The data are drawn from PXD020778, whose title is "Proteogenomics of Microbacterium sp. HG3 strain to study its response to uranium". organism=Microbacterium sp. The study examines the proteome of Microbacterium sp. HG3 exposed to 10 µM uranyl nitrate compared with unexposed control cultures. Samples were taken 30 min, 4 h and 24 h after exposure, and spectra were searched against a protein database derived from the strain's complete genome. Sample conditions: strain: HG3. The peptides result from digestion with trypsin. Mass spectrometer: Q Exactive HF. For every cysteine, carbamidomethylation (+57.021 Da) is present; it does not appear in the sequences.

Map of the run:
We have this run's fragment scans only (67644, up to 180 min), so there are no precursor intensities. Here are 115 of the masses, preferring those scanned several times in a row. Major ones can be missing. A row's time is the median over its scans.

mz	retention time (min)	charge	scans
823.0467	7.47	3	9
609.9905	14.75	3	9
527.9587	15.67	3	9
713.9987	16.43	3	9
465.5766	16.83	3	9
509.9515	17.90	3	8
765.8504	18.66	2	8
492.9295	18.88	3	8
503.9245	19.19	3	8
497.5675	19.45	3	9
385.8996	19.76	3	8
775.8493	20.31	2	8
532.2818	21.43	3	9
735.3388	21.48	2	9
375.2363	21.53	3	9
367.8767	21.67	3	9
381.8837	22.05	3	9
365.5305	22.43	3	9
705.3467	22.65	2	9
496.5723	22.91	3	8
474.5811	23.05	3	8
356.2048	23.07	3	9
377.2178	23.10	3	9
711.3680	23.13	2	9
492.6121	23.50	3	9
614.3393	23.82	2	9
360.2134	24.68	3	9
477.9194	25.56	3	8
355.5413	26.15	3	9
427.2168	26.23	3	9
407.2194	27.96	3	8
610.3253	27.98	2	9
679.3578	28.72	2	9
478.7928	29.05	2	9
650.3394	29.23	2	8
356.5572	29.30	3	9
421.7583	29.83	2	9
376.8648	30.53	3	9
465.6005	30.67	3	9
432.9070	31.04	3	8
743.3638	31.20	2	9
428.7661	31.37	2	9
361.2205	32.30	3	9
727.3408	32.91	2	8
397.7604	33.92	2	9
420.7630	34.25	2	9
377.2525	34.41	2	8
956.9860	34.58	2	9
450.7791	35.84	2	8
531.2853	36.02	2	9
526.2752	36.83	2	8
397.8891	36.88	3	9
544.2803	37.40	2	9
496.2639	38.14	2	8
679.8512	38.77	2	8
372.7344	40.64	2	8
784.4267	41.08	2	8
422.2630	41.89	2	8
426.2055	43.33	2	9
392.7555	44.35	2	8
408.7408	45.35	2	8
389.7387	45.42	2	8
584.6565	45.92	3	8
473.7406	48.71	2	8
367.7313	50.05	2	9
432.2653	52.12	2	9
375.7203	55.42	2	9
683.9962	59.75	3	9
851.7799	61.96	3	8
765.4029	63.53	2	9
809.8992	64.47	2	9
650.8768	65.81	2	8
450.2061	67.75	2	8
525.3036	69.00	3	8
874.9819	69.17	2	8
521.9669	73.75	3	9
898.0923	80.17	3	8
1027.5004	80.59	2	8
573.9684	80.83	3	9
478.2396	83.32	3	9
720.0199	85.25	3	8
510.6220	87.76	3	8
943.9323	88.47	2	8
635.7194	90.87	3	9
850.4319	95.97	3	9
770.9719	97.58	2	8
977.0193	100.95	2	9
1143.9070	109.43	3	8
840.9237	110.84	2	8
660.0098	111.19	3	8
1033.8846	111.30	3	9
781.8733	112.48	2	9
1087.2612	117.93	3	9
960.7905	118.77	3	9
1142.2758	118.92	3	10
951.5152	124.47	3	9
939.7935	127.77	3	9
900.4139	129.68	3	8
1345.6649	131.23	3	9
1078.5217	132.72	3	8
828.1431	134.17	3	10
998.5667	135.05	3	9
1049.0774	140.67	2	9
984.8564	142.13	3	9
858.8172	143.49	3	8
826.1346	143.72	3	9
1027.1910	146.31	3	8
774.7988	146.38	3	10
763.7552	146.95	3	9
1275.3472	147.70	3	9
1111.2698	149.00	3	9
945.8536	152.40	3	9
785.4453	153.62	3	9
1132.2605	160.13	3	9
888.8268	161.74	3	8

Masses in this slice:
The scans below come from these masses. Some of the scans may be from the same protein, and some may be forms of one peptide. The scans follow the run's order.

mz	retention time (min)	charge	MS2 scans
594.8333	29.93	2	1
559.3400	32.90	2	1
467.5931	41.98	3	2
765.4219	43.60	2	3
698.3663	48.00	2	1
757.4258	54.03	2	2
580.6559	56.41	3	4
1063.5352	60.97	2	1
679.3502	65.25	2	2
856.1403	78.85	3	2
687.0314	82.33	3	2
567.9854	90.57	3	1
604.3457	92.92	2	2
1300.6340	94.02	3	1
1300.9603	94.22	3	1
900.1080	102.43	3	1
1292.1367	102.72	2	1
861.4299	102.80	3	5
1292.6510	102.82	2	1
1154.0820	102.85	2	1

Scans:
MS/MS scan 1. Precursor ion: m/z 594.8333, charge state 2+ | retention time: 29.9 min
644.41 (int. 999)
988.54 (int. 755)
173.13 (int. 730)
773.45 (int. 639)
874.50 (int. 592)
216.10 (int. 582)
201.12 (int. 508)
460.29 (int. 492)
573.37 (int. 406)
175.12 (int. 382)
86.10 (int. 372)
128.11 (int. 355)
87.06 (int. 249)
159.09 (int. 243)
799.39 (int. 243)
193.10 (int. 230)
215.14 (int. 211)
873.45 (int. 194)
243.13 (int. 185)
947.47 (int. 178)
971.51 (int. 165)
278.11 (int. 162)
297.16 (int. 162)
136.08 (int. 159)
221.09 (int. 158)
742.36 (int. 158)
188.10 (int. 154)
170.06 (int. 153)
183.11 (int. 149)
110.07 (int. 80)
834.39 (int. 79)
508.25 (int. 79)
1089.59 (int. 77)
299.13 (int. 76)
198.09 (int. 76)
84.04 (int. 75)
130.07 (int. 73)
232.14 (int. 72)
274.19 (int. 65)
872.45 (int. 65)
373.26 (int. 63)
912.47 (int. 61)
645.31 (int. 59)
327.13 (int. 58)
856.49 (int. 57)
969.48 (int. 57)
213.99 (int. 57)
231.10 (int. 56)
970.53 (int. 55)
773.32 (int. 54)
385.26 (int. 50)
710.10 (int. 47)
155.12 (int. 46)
Matched peaks: 175.12: y1 +R | 274.19: y2 +V | 373.26: y3 +V | 460.29: y4 +S | 573.37: y5 +I | 644.41: y6 +A | 773.45: y7 +E | 874.50: y8 +T | 988.54: y9 +N | 1089.59: y10 +T | 201.12: b2 +VT | 856.49: y8-H2O | 970.53: y9-H2O | 971.51: y9-NH3 | 183.11: b2-H2O | 297.16: b3-H2O | 799.39: b8-NH3 | 173.13: a2 | 188.10: internal TN-CO | 198.09: internal TN-H2O | 216.10: internal TN | 231.10: internal TE | 84.04: Imm-E-H2O | 86.10: Imm-L/I | 87.06: Imm-N
Candidate sequences: {"VTNTEAISVVR": "99%"}
Source protein: Acetylglutamate kinase (argB, A0ACD4B9X3, Microbacterium maritypicum)
Further peaks fit a co-eluting peptide: GYGLGPHFEGR (2+), giving 221.09: b2 | 232.14: y2 | 278.11: b3 | 508.25: y4 | 645.31: y5 | 912.47: y8

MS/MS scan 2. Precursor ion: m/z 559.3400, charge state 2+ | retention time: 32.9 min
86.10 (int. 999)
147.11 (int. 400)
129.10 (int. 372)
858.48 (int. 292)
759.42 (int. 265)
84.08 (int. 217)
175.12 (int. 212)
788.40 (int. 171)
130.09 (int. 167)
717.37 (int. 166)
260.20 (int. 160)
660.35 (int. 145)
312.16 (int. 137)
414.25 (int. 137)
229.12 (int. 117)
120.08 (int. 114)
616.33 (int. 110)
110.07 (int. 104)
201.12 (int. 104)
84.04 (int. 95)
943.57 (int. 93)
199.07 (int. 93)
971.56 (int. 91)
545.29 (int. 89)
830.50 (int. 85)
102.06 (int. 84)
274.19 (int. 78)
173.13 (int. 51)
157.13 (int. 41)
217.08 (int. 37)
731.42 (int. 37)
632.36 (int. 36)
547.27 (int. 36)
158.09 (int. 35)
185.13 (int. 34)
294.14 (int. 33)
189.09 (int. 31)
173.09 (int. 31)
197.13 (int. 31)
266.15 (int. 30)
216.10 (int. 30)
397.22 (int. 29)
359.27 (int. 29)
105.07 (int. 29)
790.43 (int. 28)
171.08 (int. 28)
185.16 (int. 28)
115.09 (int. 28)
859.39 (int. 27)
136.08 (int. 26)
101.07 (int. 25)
Matched peaks: 147.11: y1 +K | 260.20: y2 +I | 359.27: y3 +V | 547.27: b4 | 660.35: b5 +I | 759.42: b6 +V | 858.48: b7 +V | 971.56: b8 +I | 129.10: y1-H2O | 130.09: y1-NH3 | 632.36: a5 | 731.42: a6 | 943.57: a8 | 84.04: Imm-Q-NH3 | 84.08: Imm-K-NH3 | 86.10: Imm-L/I | 101.07: Imm-Q | 120.08: Imm-F
Candidate sequences: {"FRDQIVVIK": "99%"}
Source protein: Acetylglutamate kinase (argB, A0ACD4B9X3, Microbacterium maritypicum)

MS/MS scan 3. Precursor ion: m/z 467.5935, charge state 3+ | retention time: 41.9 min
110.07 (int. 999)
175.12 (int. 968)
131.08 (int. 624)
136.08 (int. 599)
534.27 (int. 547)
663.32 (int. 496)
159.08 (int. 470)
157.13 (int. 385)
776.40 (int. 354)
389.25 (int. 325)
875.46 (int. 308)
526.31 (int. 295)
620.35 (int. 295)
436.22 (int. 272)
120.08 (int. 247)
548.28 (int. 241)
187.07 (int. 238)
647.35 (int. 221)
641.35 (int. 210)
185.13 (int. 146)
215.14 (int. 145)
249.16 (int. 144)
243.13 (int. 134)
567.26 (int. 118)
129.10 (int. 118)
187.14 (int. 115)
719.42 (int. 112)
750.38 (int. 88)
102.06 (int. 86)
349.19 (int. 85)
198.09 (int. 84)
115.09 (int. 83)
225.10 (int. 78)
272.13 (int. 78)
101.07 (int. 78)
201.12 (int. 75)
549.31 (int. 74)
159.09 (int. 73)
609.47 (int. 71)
Matched peaks: 175.12: y1 +R | 389.25: y3 +TL | 526.31: y4 +H | 548.28: b4 | 647.35: b5 +V | 875.46: b7 +LD | 249.16: a2 | 187.14: internal TL-CO | 215.14: internal TL | 110.07: Imm-H | 136.08: Imm-Y
Candidate sequences: {"YLRDVLDHTLR": "99%"}
Source protein: Magnesium transport protein CorA (corA, A0AAJ5VAY1, Microbacterium maritypicum)

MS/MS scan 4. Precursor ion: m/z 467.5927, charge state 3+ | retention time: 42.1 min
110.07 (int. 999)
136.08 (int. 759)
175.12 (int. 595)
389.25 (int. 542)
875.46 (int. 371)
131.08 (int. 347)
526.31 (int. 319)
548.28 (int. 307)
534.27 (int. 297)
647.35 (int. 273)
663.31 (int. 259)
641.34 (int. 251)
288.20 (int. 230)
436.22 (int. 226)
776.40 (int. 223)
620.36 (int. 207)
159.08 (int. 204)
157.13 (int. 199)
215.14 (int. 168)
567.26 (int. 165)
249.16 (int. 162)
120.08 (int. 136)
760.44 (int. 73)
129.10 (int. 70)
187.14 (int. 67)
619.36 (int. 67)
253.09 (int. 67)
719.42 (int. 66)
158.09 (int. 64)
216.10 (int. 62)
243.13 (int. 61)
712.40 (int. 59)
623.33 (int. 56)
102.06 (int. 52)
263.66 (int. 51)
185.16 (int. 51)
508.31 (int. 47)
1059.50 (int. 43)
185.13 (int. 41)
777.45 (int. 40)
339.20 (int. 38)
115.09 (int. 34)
The same precursor as scan 3 and at about the same time. Recurring here: scan 3's b4, b5, b7, y1, y3 and y4.
Matched peaks: 175.12: y1 +R | 288.20: y2 +L | 389.25: y3 +T | 526.31: y4 +H | 263.66: y4++ | 641.34: y5 +D | 619.36: y10++ | 548.28: b4 | 647.35: b5 +V | 760.44: b6 +L | 875.46: b7 +D | 158.09: y1-NH3 | 508.31: y4-H2O | 623.33: y5-H2O | 249.16: a2 | 187.14: internal TL-CO | 215.14: internal TL | 253.09: internal DH | 110.07: Imm-H | 136.08: Imm-Y
Candidate sequences: {"YLRDVLDHTLR": "99%"}
Source protein: Magnesium transport protein CorA (corA, A0AAJ5VAY1, Microbacterium maritypicum)

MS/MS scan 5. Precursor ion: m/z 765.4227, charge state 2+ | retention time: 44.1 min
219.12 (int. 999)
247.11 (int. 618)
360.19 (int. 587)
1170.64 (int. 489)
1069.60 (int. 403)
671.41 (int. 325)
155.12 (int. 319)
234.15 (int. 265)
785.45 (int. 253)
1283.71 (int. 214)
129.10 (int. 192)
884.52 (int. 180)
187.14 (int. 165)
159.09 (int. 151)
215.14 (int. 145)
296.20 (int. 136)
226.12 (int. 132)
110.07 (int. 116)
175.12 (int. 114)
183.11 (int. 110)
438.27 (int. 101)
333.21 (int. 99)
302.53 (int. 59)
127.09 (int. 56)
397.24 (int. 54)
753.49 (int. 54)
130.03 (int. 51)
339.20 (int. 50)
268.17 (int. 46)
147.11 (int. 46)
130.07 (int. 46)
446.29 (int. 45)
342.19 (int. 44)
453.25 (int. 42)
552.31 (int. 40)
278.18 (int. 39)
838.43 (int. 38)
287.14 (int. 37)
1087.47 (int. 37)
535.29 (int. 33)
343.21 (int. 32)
Matched peaks: 147.11: y1 +K | 234.15: y2 +S | 333.21: y3 +V | 446.29: y4 +L | 671.41: y6 +PQ | 785.45: y7 +N | 884.52: y8 +V | 1069.60: y10 +GQ | 1170.64: y11 +T | 1283.71: y12 +L | 247.11: b2 +M(+15.99)V | 360.19: b3 +L | 129.10: y1-H2O | 183.11: b2-CH4SO | 296.20: b3-CH4SO | 342.19: b3-H2O | 397.24: b4-CH4SO | 219.12: a2 | 187.14: internal LT-CO | 215.14: internal LT | 226.12: internal PQ | 287.14: internal TGQ | 339.20: internal PQL | 438.27: internal PQLV | 453.25: internal NPQL
Candidate sequences: {"M(+15.99)VLTGQVNPQLVSK": "99%"}
Source protein: Acetylglutamate kinase (argB, A0ACD4B9X3, Microbacterium maritypicum)

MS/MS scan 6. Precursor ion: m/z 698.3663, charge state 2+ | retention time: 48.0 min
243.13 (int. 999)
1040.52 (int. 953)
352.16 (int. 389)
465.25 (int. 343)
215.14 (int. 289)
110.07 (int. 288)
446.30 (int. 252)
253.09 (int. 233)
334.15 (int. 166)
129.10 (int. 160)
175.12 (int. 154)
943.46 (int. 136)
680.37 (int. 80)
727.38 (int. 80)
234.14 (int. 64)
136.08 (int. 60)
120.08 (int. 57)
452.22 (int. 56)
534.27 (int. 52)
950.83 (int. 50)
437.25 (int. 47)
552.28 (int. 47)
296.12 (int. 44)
Matched peaks: 175.12: y1 +R | 452.22: y4 +GGY | 727.38: y6 +FK | 943.46: y8 +SE | 1040.52: y9 +P | 243.13: b2 +LE | 215.14: a2 | 120.08: Imm-F | 136.08: Imm-Y
Candidate sequences: {"LEIPSEFKGGYR": "99%"}
Source protein: Acetylglutamate kinase (argB, A0ACD4B9X3, Microbacterium maritypicum)

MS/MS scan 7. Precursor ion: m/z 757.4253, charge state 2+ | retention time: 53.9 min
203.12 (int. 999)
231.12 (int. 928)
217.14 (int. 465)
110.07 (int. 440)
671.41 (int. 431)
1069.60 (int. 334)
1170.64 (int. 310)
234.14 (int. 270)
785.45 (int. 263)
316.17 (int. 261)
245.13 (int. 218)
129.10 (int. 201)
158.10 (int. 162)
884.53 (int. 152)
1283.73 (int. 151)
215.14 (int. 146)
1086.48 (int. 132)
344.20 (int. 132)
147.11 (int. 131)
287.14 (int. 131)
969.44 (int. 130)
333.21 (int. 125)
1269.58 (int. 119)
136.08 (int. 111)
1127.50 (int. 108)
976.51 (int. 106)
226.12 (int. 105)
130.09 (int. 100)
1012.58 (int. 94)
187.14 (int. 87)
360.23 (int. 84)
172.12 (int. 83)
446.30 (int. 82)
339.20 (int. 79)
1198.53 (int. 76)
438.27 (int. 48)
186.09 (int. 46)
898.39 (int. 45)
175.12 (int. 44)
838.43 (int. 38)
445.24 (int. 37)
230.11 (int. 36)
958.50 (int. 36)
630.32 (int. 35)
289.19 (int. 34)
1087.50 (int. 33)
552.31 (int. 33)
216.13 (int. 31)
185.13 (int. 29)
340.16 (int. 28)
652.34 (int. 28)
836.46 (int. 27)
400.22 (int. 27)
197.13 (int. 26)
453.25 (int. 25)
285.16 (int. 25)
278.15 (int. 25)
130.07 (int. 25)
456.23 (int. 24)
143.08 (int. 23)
Against scan 5, this peptide measures about 15.99 Da lighter. Recurring here: scan 5's y2, y3, y4, y6, y7, y10, y11 and y12. Moved by the same mass: that scan's b2 to 231.12, b3 to 344.20.
Matched peaks: 147.11: y1 +K | 234.14: y2 +S | 333.21: y3 +V | 446.30: y4 +L | 671.41: y6 +PQ | 785.45: y7 +N | 1012.58: y9 +QV | 1069.60: y10 +G | 1170.64: y11 +T | 1283.73: y12 +L | 231.12: b2 +MV | 344.20: b3 +L | 630.32: b6 +TGQ | 129.10: y1-H2O | 130.09: y1-NH3 | 216.13: y2-H2O | 203.12: a2 | 186.09: internal GQ | 187.14: internal LT-CO | 197.13: internal LT-H2O | 215.14: internal LT | 226.12: internal PQ | 285.16: internal GQV | 287.14: internal TGQ | 339.20: internal PQL | 340.16: internal NPQ | 438.27: internal PQLV | 453.25: internal NPQL
Candidate sequences: {"MVLTGQVNPQLVSK": "99%"}
Source protein: Acetylglutamate kinase (argB, A0ACD4B9X3, Microbacterium maritypicum)
Further peaks fit a co-eluting peptide: MLAASAAMDYEAAAK (2+), giving 245.13: b2 | 289.19: y3 | 316.17: b3 | 360.23: y4 | 898.39: y8 | 969.44: y9 | 1127.50: y11 | 1198.53: y12 | 1269.58: y13

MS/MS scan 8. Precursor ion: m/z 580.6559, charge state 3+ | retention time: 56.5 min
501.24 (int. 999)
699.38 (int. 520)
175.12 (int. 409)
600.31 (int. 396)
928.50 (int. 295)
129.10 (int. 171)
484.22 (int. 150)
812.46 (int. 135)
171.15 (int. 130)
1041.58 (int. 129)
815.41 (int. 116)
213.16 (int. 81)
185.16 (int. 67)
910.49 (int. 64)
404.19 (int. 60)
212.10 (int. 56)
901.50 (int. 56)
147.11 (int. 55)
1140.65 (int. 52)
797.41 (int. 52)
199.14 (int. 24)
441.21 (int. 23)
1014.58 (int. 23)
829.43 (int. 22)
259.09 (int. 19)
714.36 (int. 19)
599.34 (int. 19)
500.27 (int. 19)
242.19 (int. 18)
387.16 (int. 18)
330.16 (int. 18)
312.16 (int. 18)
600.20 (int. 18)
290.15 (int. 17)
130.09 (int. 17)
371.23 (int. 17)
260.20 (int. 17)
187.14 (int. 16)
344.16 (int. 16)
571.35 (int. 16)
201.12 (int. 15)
Matched peaks: 175.12: y1 +R | 290.15: y2 +D | 404.19: y3 +N | 501.24: y4 +P | 600.31: y5 +V | 699.38: y6 +V | 812.46: y7 +I | 242.19: b2 +LK | 371.23: b3 +E | 500.27: b4 +E | 599.34: b5 +V | 714.36: b6 +D | 815.41: b7 +T | 928.50: b8 +L | 1041.58: b9 +I | 1140.65: b10 +V | 387.16: y3-NH3 | 484.22: y4-NH3 | 797.41: b7-H2O | 910.49: b8-H2O | 171.15: internal VV-CO | 185.16: internal IV-CO | 199.14: internal VV | 212.10: internal PN | 213.16: internal IV | 259.09: internal EE | 312.16: internal DTL-H2O | 330.16: internal DTL
Candidate sequences: {"LKEEVDTLIVVPNDR": "98%"}
Source protein: Cell division protein FtsZ (ftsZ, A0ACD4BA80, Microbacterium maritypicum)

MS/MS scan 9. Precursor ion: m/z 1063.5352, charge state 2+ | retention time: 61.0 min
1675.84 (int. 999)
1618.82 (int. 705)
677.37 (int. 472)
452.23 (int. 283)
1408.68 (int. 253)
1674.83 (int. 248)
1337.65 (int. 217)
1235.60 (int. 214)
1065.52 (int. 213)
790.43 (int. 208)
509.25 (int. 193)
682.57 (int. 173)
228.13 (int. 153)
Matched peaks: 677.37: y7 | 1235.60: y13 | 1674.83: y18 | 228.13: b2 +IN | 452.23: b4 +SH | 509.25: b5 +G | 790.43: b8 +PIA
Candidate sequences: {"INSHGPIATGLSGEDAGLFGGR": "90%"}
Source protein: Acetylglutamate kinase (argB, A0ACD4B9X3, Microbacterium maritypicum)

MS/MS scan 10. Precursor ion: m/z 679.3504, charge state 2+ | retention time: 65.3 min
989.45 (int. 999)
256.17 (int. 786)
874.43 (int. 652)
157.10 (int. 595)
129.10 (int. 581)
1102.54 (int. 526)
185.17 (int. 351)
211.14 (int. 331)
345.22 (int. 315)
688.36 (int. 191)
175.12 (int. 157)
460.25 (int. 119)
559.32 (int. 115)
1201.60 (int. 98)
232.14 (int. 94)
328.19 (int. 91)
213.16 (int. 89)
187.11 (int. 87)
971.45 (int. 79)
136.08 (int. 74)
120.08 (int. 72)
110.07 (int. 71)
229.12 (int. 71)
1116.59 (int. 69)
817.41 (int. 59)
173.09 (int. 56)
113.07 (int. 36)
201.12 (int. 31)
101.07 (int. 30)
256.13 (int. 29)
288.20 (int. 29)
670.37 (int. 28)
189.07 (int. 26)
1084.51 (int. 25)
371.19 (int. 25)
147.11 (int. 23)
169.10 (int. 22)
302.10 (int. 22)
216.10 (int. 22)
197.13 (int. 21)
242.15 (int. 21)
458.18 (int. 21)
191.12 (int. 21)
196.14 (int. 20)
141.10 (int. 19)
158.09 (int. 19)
Matched peaks: 175.12: y1 +R | 232.14: y2 +G | 345.22: y3 +L | 460.25: y4 +D | 559.32: y5 +V | 688.36: y6 +E | 874.43: y8 +GE | 989.45: y9 +D | 1102.54: y10 +I | 1201.60: y11 +V | 157.10: b2 +GV | 256.17: b3 +V | 158.09: y1-NH3 | 971.45: y9-H2O | 129.10: a2 | 185.17: internal VI-CO | 201.12: internal ID-CO | 213.16: internal VI | 229.12: internal ID | 302.10: internal DGE | 328.19: internal VID
Candidate sequences: {"GVVIDGEEVDLGR": "99%"}
Source protein: Acetylglutamate kinase (argB, A0ACD4B9X3, Microbacterium maritypicum)

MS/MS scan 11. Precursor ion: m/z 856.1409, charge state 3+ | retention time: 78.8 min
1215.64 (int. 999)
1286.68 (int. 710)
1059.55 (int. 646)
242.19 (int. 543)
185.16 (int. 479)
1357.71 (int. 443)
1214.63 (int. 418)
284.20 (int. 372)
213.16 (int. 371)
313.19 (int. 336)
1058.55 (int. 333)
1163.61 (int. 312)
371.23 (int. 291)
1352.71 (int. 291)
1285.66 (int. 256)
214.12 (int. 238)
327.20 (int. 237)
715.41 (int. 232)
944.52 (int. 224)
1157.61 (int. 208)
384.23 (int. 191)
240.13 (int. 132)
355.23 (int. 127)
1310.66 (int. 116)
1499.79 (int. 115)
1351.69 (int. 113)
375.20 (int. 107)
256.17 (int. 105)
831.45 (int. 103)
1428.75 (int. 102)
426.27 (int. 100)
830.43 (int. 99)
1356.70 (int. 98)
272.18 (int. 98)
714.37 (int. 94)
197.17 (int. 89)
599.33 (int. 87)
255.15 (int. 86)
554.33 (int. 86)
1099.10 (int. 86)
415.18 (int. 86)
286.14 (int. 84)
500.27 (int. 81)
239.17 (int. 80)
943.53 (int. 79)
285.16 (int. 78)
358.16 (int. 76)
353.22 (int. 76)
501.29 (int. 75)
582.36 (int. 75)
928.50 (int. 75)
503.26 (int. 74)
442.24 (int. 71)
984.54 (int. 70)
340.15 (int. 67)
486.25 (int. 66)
Compared with scan 8, the neutral mass is about 826.45 Da heavier. Recurring here: that scan's b2, b3, b4, b6 and b8.
Matched peaks: 501.29: y8++ | 984.54: y17++ | 242.19: b2 +LK | 371.23: b3 +E | 500.27: b4 +E | 714.37: b6 +VD | 928.50: b8 +TL | 1310.66: y11-NH3 | 353.22: b3-H2O
Candidate sequences: {"LKEEVDTLIVVPNDRLLEISDR": "90%"}
Source protein: Cell division protein FtsZ (ftsZ, A0ACD4BA80, Microbacterium maritypicum)
Further peaks fit a co-eluting peptide: VIAAAAGVDIDVLQAER (2+), giving 213.16: b2 | 284.20: b3 | 355.23: b4 | 375.20: y3 | 426.27: b5 | 503.26: y4 | 715.41: y6 | 830.43: y7 | 943.53: y8 | 1058.55: y9 | 1157.61: y10 | 1214.63: y11 | 1356.70: y13

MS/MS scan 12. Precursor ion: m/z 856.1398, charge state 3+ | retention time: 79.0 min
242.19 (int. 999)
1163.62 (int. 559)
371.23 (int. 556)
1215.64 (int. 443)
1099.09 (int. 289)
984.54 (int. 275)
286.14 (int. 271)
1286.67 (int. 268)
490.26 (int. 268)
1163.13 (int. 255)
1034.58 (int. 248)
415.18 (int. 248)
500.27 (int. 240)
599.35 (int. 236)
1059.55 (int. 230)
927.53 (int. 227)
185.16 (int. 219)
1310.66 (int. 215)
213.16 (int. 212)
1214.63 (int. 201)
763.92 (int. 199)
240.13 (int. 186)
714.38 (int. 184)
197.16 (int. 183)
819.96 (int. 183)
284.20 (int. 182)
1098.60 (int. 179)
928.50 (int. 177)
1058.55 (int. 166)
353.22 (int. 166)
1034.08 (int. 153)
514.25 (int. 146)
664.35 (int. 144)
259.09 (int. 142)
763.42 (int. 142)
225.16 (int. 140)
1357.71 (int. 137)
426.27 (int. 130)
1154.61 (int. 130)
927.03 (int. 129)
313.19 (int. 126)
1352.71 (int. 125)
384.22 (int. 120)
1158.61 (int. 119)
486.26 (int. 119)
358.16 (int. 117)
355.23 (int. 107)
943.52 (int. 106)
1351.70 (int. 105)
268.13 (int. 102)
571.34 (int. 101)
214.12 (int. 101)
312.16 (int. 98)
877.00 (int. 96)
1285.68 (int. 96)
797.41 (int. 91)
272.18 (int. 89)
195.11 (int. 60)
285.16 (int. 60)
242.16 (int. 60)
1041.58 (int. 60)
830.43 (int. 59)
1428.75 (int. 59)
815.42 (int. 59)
The same precursor as scan 11 and at about the same time. Recurring here: that scan's b2, b3, b4, b6, b8 and y17++.
Matched peaks: 490.26: y4 | 664.35: y11++ | 763.42: y13++ +VV | 819.96: y14++ +I | 927.03: y16++ +TL | 984.54: y17++ +D | 1034.08: y18++ +V | 1098.60: y19++ +E | 1163.13: y20++ +E | 242.19: b2 +LK | 371.23: b3 +E | 500.27: b4 +E | 599.35: b5 +V | 714.38: b6 +D | 815.42: b7 +T | 928.50: b8 +L | 1041.58: b9 +I | 1310.66: y11-NH3 | 1154.61: y20-NH3++ | 225.16: b2-NH3 | 353.22: b3-H2O | 797.41: b7-H2O | 571.34: a5 | 259.09: internal EE | 358.16: internal EEV | 486.26: internal KEEV | 763.92: y13++ isotope | 927.53: y16++ isotope | 1034.58: y18++ isotope
Candidate sequences: {"LKEEVDTLIVVPNDRLLEISDR": "90%"}
Source protein: Cell division protein FtsZ (ftsZ, A0ACD4BA80, Microbacterium maritypicum)
Further peaks fit a co-eluting peptide: VIAAAAGVDIDVLQAER (2+), giving 213.16: b2 | 284.20: b3 | 355.23: b4 | 426.27: b5 | 943.52: y8 | 1058.55: y9 | 1285.68: y12

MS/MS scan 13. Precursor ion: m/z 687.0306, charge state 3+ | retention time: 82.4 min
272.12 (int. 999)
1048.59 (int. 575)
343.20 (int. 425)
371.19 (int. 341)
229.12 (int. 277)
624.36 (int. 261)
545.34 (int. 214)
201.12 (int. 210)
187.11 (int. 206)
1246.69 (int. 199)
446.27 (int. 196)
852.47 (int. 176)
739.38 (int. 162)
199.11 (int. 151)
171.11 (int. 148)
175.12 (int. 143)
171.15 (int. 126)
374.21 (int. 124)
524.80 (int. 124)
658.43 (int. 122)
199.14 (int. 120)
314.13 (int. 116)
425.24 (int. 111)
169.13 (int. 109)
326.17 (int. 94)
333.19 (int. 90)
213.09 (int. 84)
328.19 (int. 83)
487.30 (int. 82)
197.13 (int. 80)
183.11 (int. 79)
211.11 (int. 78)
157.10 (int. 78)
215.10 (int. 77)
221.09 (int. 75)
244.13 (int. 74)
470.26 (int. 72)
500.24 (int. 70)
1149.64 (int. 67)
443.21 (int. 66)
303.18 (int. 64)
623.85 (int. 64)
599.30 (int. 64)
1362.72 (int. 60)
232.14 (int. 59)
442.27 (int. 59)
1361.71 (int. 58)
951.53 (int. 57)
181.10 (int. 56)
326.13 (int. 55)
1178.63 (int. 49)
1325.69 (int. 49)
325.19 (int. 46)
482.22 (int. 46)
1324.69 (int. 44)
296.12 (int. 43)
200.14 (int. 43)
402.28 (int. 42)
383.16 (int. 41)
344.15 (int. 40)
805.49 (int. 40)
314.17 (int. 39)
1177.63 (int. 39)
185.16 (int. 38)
Matched peaks: 175.12: y1 +R | 232.14: y2 +G | 303.18: y3 +A | 374.21: y4 +A | 487.30: y5 +L | 624.36: y6 +H | 739.38: y7 +D | 852.47: y8 +L | 951.53: y9 +V | 1048.59: y10 +P | 524.80: y10++ | 1149.64: y11 +T | 1246.69: y12 +P | 623.85: y12++ | 1361.71: y13 +D | 157.10: b2 +VG | 272.12: b3 +D | 371.19: b4 +V | 470.26: b5 +V | 599.30: b6 +E | 244.13: a3 | 343.20: a4 | 442.27: a5 | 169.13: internal PV-CO | 171.11: internal PT-CO | 171.15: internal VV-CO | 181.10: internal PT-H2O | 187.11: internal DV-CO | 197.13: internal PV | 199.11: internal PT | 199.14: internal VV | 201.12: internal VE-CO | 211.11: internal VE-H2O | 213.09: internal DP | 215.10: internal DV | 229.12: internal VE | 296.12: internal DPT-H2O | 314.13: internal DPT | 314.17: internal DVV | 326.13: internal EVD-H2O | 328.19: internal VVE | 344.15: internal EVD | 425.24: internal PVLD | 443.21: internal DVVE | 1362.72: y13 isotope
Candidate sequences: {"VGDVVEVDPTPVLDHLAAGR": "99%"}
Source protein: Acetylglutamate kinase (argB, A0ACD4B9X3, Microbacterium maritypicum)
Further peaks fit a co-eluting peptide: YGGTEVKFGADEFLVLSAR (3+), giving 221.09: b2 | 333.19: y3 | 446.27: y4 | 545.34: y5 | 658.43: y6 | 805.49: y7 | 1177.63: y11 | 1324.69: y12

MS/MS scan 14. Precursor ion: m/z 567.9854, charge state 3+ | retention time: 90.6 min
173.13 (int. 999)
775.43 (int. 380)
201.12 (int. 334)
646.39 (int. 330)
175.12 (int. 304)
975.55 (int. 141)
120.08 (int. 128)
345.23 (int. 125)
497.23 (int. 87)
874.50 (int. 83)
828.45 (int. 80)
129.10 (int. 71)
Matched peaks: 175.12: y1 +R | 345.23: y3 +VA | 646.39: y6 +STI | 775.43: y7 +E | 874.50: y8 +V | 975.55: y9 +T | 201.12: b2 +TV | 828.45: b8 | 173.13: a2
Candidate sequences: {"TVLDNALTVESTIVAR": "90%"}
Source protein: Magnesium transport protein CorA (corA, A0AAJ5VAY1, Microbacterium maritypicum)

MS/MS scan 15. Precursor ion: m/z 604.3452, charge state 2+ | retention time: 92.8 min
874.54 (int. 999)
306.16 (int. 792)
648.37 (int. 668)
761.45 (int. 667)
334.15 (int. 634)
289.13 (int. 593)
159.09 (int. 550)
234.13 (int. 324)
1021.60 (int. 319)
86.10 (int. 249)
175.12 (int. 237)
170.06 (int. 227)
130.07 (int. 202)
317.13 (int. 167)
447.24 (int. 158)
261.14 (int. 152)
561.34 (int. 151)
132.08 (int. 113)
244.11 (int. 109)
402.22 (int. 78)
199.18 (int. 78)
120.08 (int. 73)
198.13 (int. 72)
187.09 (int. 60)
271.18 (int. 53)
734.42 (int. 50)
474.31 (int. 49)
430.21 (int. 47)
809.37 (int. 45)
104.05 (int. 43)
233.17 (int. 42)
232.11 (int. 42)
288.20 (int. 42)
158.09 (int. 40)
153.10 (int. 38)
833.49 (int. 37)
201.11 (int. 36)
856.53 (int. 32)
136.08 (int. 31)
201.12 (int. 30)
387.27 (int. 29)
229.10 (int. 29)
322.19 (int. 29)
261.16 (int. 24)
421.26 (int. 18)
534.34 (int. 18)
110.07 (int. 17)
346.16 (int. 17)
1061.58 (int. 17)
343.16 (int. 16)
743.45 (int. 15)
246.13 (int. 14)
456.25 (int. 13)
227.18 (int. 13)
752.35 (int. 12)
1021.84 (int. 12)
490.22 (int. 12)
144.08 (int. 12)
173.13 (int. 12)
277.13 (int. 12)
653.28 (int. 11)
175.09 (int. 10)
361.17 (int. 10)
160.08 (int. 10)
Matched peaks: 175.12: y1 +R | 288.20: y2 +L | 387.27: y3 +V | 474.31: y4 +S | 561.34: y5 +S | 648.37: y6 +S | 761.45: y7 +I | 874.54: y8 +L | 1021.60: y9 +F | 334.15: b2 +WF | 447.24: b3 +L | 158.09: y1-NH3 | 271.18: y2-NH3 | 743.45: y7-H2O | 856.53: y8-H2O | 306.16: a2 | 173.13: internal IS-CO | 199.18: internal LI-CO | 201.12: internal IS | 227.18: internal LI | 233.17: internal FL-CO | 261.16: internal FL | 361.17: internal SSSV | 86.10: Imm-L/I | 120.08: Imm-F | 159.09: Imm-W
Candidate sequences: {"WFLISSSVLR": "99%"}

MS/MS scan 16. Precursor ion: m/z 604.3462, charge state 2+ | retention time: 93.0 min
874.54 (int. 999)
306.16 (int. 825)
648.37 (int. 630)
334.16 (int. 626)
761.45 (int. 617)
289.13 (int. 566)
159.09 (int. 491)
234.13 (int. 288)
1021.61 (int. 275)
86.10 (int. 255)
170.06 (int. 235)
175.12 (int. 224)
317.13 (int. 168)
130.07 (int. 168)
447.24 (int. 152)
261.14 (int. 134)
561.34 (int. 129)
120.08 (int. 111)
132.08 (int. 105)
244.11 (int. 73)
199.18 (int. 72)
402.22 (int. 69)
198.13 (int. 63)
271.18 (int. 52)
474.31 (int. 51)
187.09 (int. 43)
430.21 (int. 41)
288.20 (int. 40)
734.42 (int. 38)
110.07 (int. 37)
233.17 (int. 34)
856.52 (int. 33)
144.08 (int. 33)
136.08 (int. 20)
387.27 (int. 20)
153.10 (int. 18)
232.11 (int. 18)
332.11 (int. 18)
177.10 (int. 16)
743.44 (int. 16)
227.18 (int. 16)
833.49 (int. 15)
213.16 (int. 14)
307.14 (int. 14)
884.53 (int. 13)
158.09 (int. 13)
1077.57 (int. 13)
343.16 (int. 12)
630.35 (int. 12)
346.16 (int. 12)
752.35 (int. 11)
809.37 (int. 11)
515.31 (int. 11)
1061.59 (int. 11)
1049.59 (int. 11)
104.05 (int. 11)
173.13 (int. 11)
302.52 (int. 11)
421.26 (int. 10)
Same precursor as scan 15 and at about the same time. Shared peaks include that scan's y2, y3, y4, y5, y6, y7, y8 and y9.
Matched peaks: 175.12: y1 +R | 288.20: y2 +L | 387.27: y3 +V | 474.31: y4 +S | 561.34: y5 +S | 648.37: y6 +S | 761.45: y7 +I | 874.54: y8 +L | 1021.61: y9 +F | 334.16: b2 +WF | 447.24: b3 +L | 158.09: y1-NH3 | 271.18: y2-NH3 | 630.35: y6-H2O | 743.44: y7-H2O | 856.52: y8-H2O | 306.16: a2 | 199.18: internal LI-CO | 213.16: internal VL | 227.18: internal LI | 86.10: Imm-L/I | 120.08: Imm-F | 159.09: Imm-W
Candidate sequences: {"WFLISSSVLR": "99%"}

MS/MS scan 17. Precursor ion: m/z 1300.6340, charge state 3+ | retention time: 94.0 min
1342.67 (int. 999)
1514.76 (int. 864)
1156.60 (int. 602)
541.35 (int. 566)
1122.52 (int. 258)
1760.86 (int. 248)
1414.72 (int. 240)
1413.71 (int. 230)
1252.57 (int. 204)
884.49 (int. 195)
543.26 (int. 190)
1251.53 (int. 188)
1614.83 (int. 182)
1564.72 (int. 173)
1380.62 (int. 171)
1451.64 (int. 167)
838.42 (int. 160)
Matched peaks: 541.35: y5 | 884.49: y10 | 1156.60: y14 | 1342.67: y16 +GE | 1413.71: y17 +A | 1514.76: y18 +T | 1760.86: y20 +FV | 543.26: b5 | 1122.52: b10 | 1414.72: y17 isotope
Candidate sequences: {"RAAEDHAEEIEQALTGADMVFVTAGEGGGTGTGGAPVVAR isolated at M+2": "40%", "RAAEDHAEEIEQ(+0.98)ALTGADMVFVTAGEGGGTGTGGAPVVAR isolated at M+1": "15%"}
Source protein: Cell division protein FtsZ (ftsZ, A0ACD4BA80, Microbacterium maritypicum), if the peptide is right

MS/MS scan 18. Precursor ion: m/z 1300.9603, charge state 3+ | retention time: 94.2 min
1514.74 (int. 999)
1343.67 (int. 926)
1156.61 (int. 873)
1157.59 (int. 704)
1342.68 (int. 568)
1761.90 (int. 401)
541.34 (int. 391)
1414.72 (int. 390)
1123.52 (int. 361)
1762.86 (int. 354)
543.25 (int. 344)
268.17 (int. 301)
Matched peaks: 541.34: y5 | 1156.61: y14 | 1342.68: y16 +GE | 1514.74: y18 +TA | 543.25: b5
Candidate sequences: {"RAAEDHAEEIEQALTGADMVFVTAGEGGGTGTGGAPVVAR isolated at M+3": "45%", "RAAEDHAEEIEQ(+0.98)ALTGADMVFVTAGEGGGTGTGGAPVVAR isolated at M+2": "10%"}
Source protein: Cell division protein FtsZ (ftsZ, A0ACD4BA80, Microbacterium maritypicum), if the peptide is right

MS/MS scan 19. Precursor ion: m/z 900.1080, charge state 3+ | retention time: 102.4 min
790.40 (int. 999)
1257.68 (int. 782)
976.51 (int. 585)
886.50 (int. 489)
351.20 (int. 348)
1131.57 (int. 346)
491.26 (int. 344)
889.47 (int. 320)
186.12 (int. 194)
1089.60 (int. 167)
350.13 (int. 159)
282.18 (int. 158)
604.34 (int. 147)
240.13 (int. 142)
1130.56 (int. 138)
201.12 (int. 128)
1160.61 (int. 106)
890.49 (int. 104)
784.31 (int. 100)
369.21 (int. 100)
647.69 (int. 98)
Matched peaks: no assignments
Candidate sequences: no confident match
Some peaks fit a peptide that may have been co-isolated: SDFADTFTQVDAAAPALSVGELSTQR (3+), giving 491.26: y4 | 604.34: y5 | 784.31: b7 | 790.40: y7 | 976.51: y9 | 1089.60: y10 | 1257.68: y12

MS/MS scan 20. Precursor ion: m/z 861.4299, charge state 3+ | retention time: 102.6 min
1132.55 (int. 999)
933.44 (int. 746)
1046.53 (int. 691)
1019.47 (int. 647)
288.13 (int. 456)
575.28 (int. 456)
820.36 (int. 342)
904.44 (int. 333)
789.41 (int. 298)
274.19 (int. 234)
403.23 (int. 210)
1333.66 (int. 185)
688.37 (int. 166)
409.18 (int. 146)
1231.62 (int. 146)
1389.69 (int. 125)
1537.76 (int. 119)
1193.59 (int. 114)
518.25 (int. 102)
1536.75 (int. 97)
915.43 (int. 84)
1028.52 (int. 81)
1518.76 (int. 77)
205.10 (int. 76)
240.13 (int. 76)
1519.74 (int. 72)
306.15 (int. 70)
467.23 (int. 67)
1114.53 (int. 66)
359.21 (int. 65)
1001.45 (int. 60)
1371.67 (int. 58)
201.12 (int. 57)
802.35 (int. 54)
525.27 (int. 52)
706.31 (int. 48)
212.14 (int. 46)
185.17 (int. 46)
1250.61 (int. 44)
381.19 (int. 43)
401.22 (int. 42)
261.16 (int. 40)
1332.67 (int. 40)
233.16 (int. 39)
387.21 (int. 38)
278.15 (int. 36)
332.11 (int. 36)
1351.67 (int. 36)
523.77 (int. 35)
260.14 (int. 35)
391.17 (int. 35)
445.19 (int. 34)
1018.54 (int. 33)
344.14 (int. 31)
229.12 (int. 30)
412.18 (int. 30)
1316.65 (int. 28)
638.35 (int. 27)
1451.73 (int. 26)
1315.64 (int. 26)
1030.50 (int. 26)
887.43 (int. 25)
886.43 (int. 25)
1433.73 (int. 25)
Matched peaks: 274.19: y2 +VR | 403.23: y3 +E | 518.25: y4 +D | 575.28: y5 +G | 688.37: y6 +L | 789.41: y7 +T | 904.44: y8 +D | 1019.47: y9 +D | 1132.55: y10 +I | 1231.62: y11 +V | 1332.67: y12 +T | 1389.69: y13 +G | 1536.75: y14 +F | 409.18: b4 | 205.10: b4++ | 706.31: b7 +PEA | 820.36: b8 +N | 933.44: b9 +I | 467.23: b9++ | 1046.53: b10 +I | 523.77: b10++ | 1193.59: b11 +F | 1250.61: b12 +G | 1351.67: b13 +T | 886.43: y8-H2O | 1001.45: y9-H2O | 1114.53: y10-H2O | 1315.64: y12-NH3 | 1371.67: y13-H2O | 1518.76: y14-H2O | 1519.74: y14-NH3 | 391.17: b4-H2O | 802.35: b8-H2O | 915.43: b9-H2O | 1028.52: b10-H2O | 1333.66: b13-H2O | 381.19: a4 | 1018.54: a10 | 201.12: internal TV | 229.12: internal ID | 233.16: internal IF-CO | 261.16: internal IF | 288.13: internal FGT-H2O | 306.15: internal FGT | 332.11: internal DDT | 344.14: internal IDD | 412.18: internal PEAN | 445.19: internal IDDT | 525.27: internal PEANI | 638.35: internal PEANII | 887.43: y8-H2O isotope | 1316.65: y12-NH3 isotope | 1537.76: y14 isotope
Candidate sequences: {"EAAHPEANIIFGTVIDDTLGDEVR": "99%"}
Source protein: Cell division protein FtsZ (ftsZ, A0ACD4BA80, Microbacterium maritypicum)

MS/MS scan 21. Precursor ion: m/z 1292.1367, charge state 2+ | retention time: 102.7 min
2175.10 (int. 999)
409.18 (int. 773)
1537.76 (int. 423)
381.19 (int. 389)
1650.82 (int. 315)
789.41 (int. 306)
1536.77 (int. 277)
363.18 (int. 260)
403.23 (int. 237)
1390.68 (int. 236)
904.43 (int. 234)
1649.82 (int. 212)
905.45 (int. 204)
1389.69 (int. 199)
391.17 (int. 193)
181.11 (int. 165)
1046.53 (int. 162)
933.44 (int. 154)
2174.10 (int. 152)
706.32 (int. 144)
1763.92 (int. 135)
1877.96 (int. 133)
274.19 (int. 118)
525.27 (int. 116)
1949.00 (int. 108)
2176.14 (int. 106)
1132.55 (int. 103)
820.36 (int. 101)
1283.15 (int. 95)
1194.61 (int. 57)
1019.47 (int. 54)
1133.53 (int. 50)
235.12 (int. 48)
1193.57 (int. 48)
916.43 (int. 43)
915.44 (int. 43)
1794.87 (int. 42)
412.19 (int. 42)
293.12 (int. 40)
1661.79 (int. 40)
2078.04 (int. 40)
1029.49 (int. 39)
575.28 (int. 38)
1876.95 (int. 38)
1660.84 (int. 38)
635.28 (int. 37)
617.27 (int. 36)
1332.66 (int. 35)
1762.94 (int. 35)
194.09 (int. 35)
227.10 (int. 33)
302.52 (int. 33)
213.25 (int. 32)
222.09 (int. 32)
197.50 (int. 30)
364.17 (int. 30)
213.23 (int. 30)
Matched peaks: no assignments
Candidate sequences: no peptide assigned

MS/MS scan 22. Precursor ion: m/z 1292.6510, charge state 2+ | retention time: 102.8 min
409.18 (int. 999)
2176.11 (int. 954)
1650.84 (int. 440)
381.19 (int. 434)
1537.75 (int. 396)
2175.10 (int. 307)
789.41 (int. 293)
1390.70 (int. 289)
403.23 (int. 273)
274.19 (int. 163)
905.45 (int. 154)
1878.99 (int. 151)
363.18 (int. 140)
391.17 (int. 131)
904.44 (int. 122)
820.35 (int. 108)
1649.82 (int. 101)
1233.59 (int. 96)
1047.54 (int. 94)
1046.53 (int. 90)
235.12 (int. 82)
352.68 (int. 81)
Matched peaks: 274.19: y2 +VR | 403.23: y3 +E | 789.41: y7 | 904.44: y8 +D | 1649.82: y15 | 409.18: b4 | 820.35: b8 | 1046.53: b10 +II | 391.17: b4-H2O | 1233.59: b12-NH3 | 381.19: a4 | 235.12: internal HP | 905.45: y8 isotope | 1047.54: b10 isotope
Candidate sequences: {"EAAHPEANIIFGTVIDDTLGDEVR isolated at M+2": "90%"}
Source protein: Cell division protein FtsZ (ftsZ, A0ACD4BA80, Microbacterium maritypicum)

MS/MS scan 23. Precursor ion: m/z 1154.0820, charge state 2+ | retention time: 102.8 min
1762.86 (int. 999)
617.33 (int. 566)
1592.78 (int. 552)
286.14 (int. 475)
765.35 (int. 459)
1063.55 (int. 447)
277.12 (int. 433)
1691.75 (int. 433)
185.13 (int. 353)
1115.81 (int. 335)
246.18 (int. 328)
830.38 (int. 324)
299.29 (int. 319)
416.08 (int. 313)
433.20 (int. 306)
Matched peaks: 246.18: y2 +VK | 286.14: b3 +GVE | 617.33: b6 +FIA
Candidate sequences: {"GVEFIAVNTDAQALLMSDADVK": "60%"}
Source protein: Cell division protein FtsZ (ftsZ, A0ACD4BA80, Microbacterium maritypicum), if the peptide is right

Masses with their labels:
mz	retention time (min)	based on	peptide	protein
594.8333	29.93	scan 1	VTNTEAISVVR	argB
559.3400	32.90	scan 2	FRDQIVVIK	argB
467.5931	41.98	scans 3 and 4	YLRDVLDHTLR	corA
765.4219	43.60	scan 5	M(+15.99)VLTGQVNPQLVSK	argB
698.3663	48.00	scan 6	LEIPSEFKGGYR	argB
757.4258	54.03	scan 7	MVLTGQVNPQLVSK	argB
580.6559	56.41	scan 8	LKEEVDTLIVVPNDR	ftsZ
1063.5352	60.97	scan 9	INSHGPIATGLSGEDAGLFGGR	argB
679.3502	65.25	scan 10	GVVIDGEEVDLGR	argB
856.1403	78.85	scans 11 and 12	LKEEVDTLIVVPNDRLLEISDR	ftsZ
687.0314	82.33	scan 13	VGDVVEVDPTPVLDHLAAGR	argB
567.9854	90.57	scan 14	TVLDNALTVESTIVAR	corA
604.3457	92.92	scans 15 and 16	WFLISSSVLR	-
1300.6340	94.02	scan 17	RAAEDHAEEIEQALTGADMVFVTAGEGGGTGTGGAPVVAR isolated at M+2 (only a guess)	ftsZ, if the peptide is right
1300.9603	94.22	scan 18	RAAEDHAEEIEQALTGADMVFVTAGEGGGTGTGGAPVVAR isolated at M+3 (only a guess)	ftsZ, if the peptide is right
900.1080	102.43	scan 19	no label	-
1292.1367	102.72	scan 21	no label	-
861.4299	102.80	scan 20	EAAHPEANIIFGTVIDDTLGDEVR	ftsZ
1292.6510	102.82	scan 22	EAAHPEANIIFGTVIDDTLGDEVR isolated at M+2	ftsZ
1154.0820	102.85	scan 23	GVEFIAVNTDAQALLMSDADVK (uncertain)	ftsZ, if the peptide is right

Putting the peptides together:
- Scans 1, 2, 5, 6, 7, 9, 10 and 13: 7 peptides of Acetylglutamate kinase (argB, A0ACD4B9X3, Microbacterium maritypicum). These scans cover residues 29-37, 83-141 and 144-176 of its 305 residues.
- Scans 3, 4 and 14: 2 peptides of Magnesium transport protein CorA (corA, A0AAJ5VAY1, Microbacterium maritypicum). These scans cover residues 223-233 and 243-258 of its 338 residues.
- Scans 8, 11, 12, 20 and 22: 3 peptides of Cell division protein FtsZ (ftsZ, A0ACD4BA80, Microbacterium maritypicum). These scans cover residues 151-172 and 281-304 of its 380 residues. Scans 17, 18 and 23 may belong here too.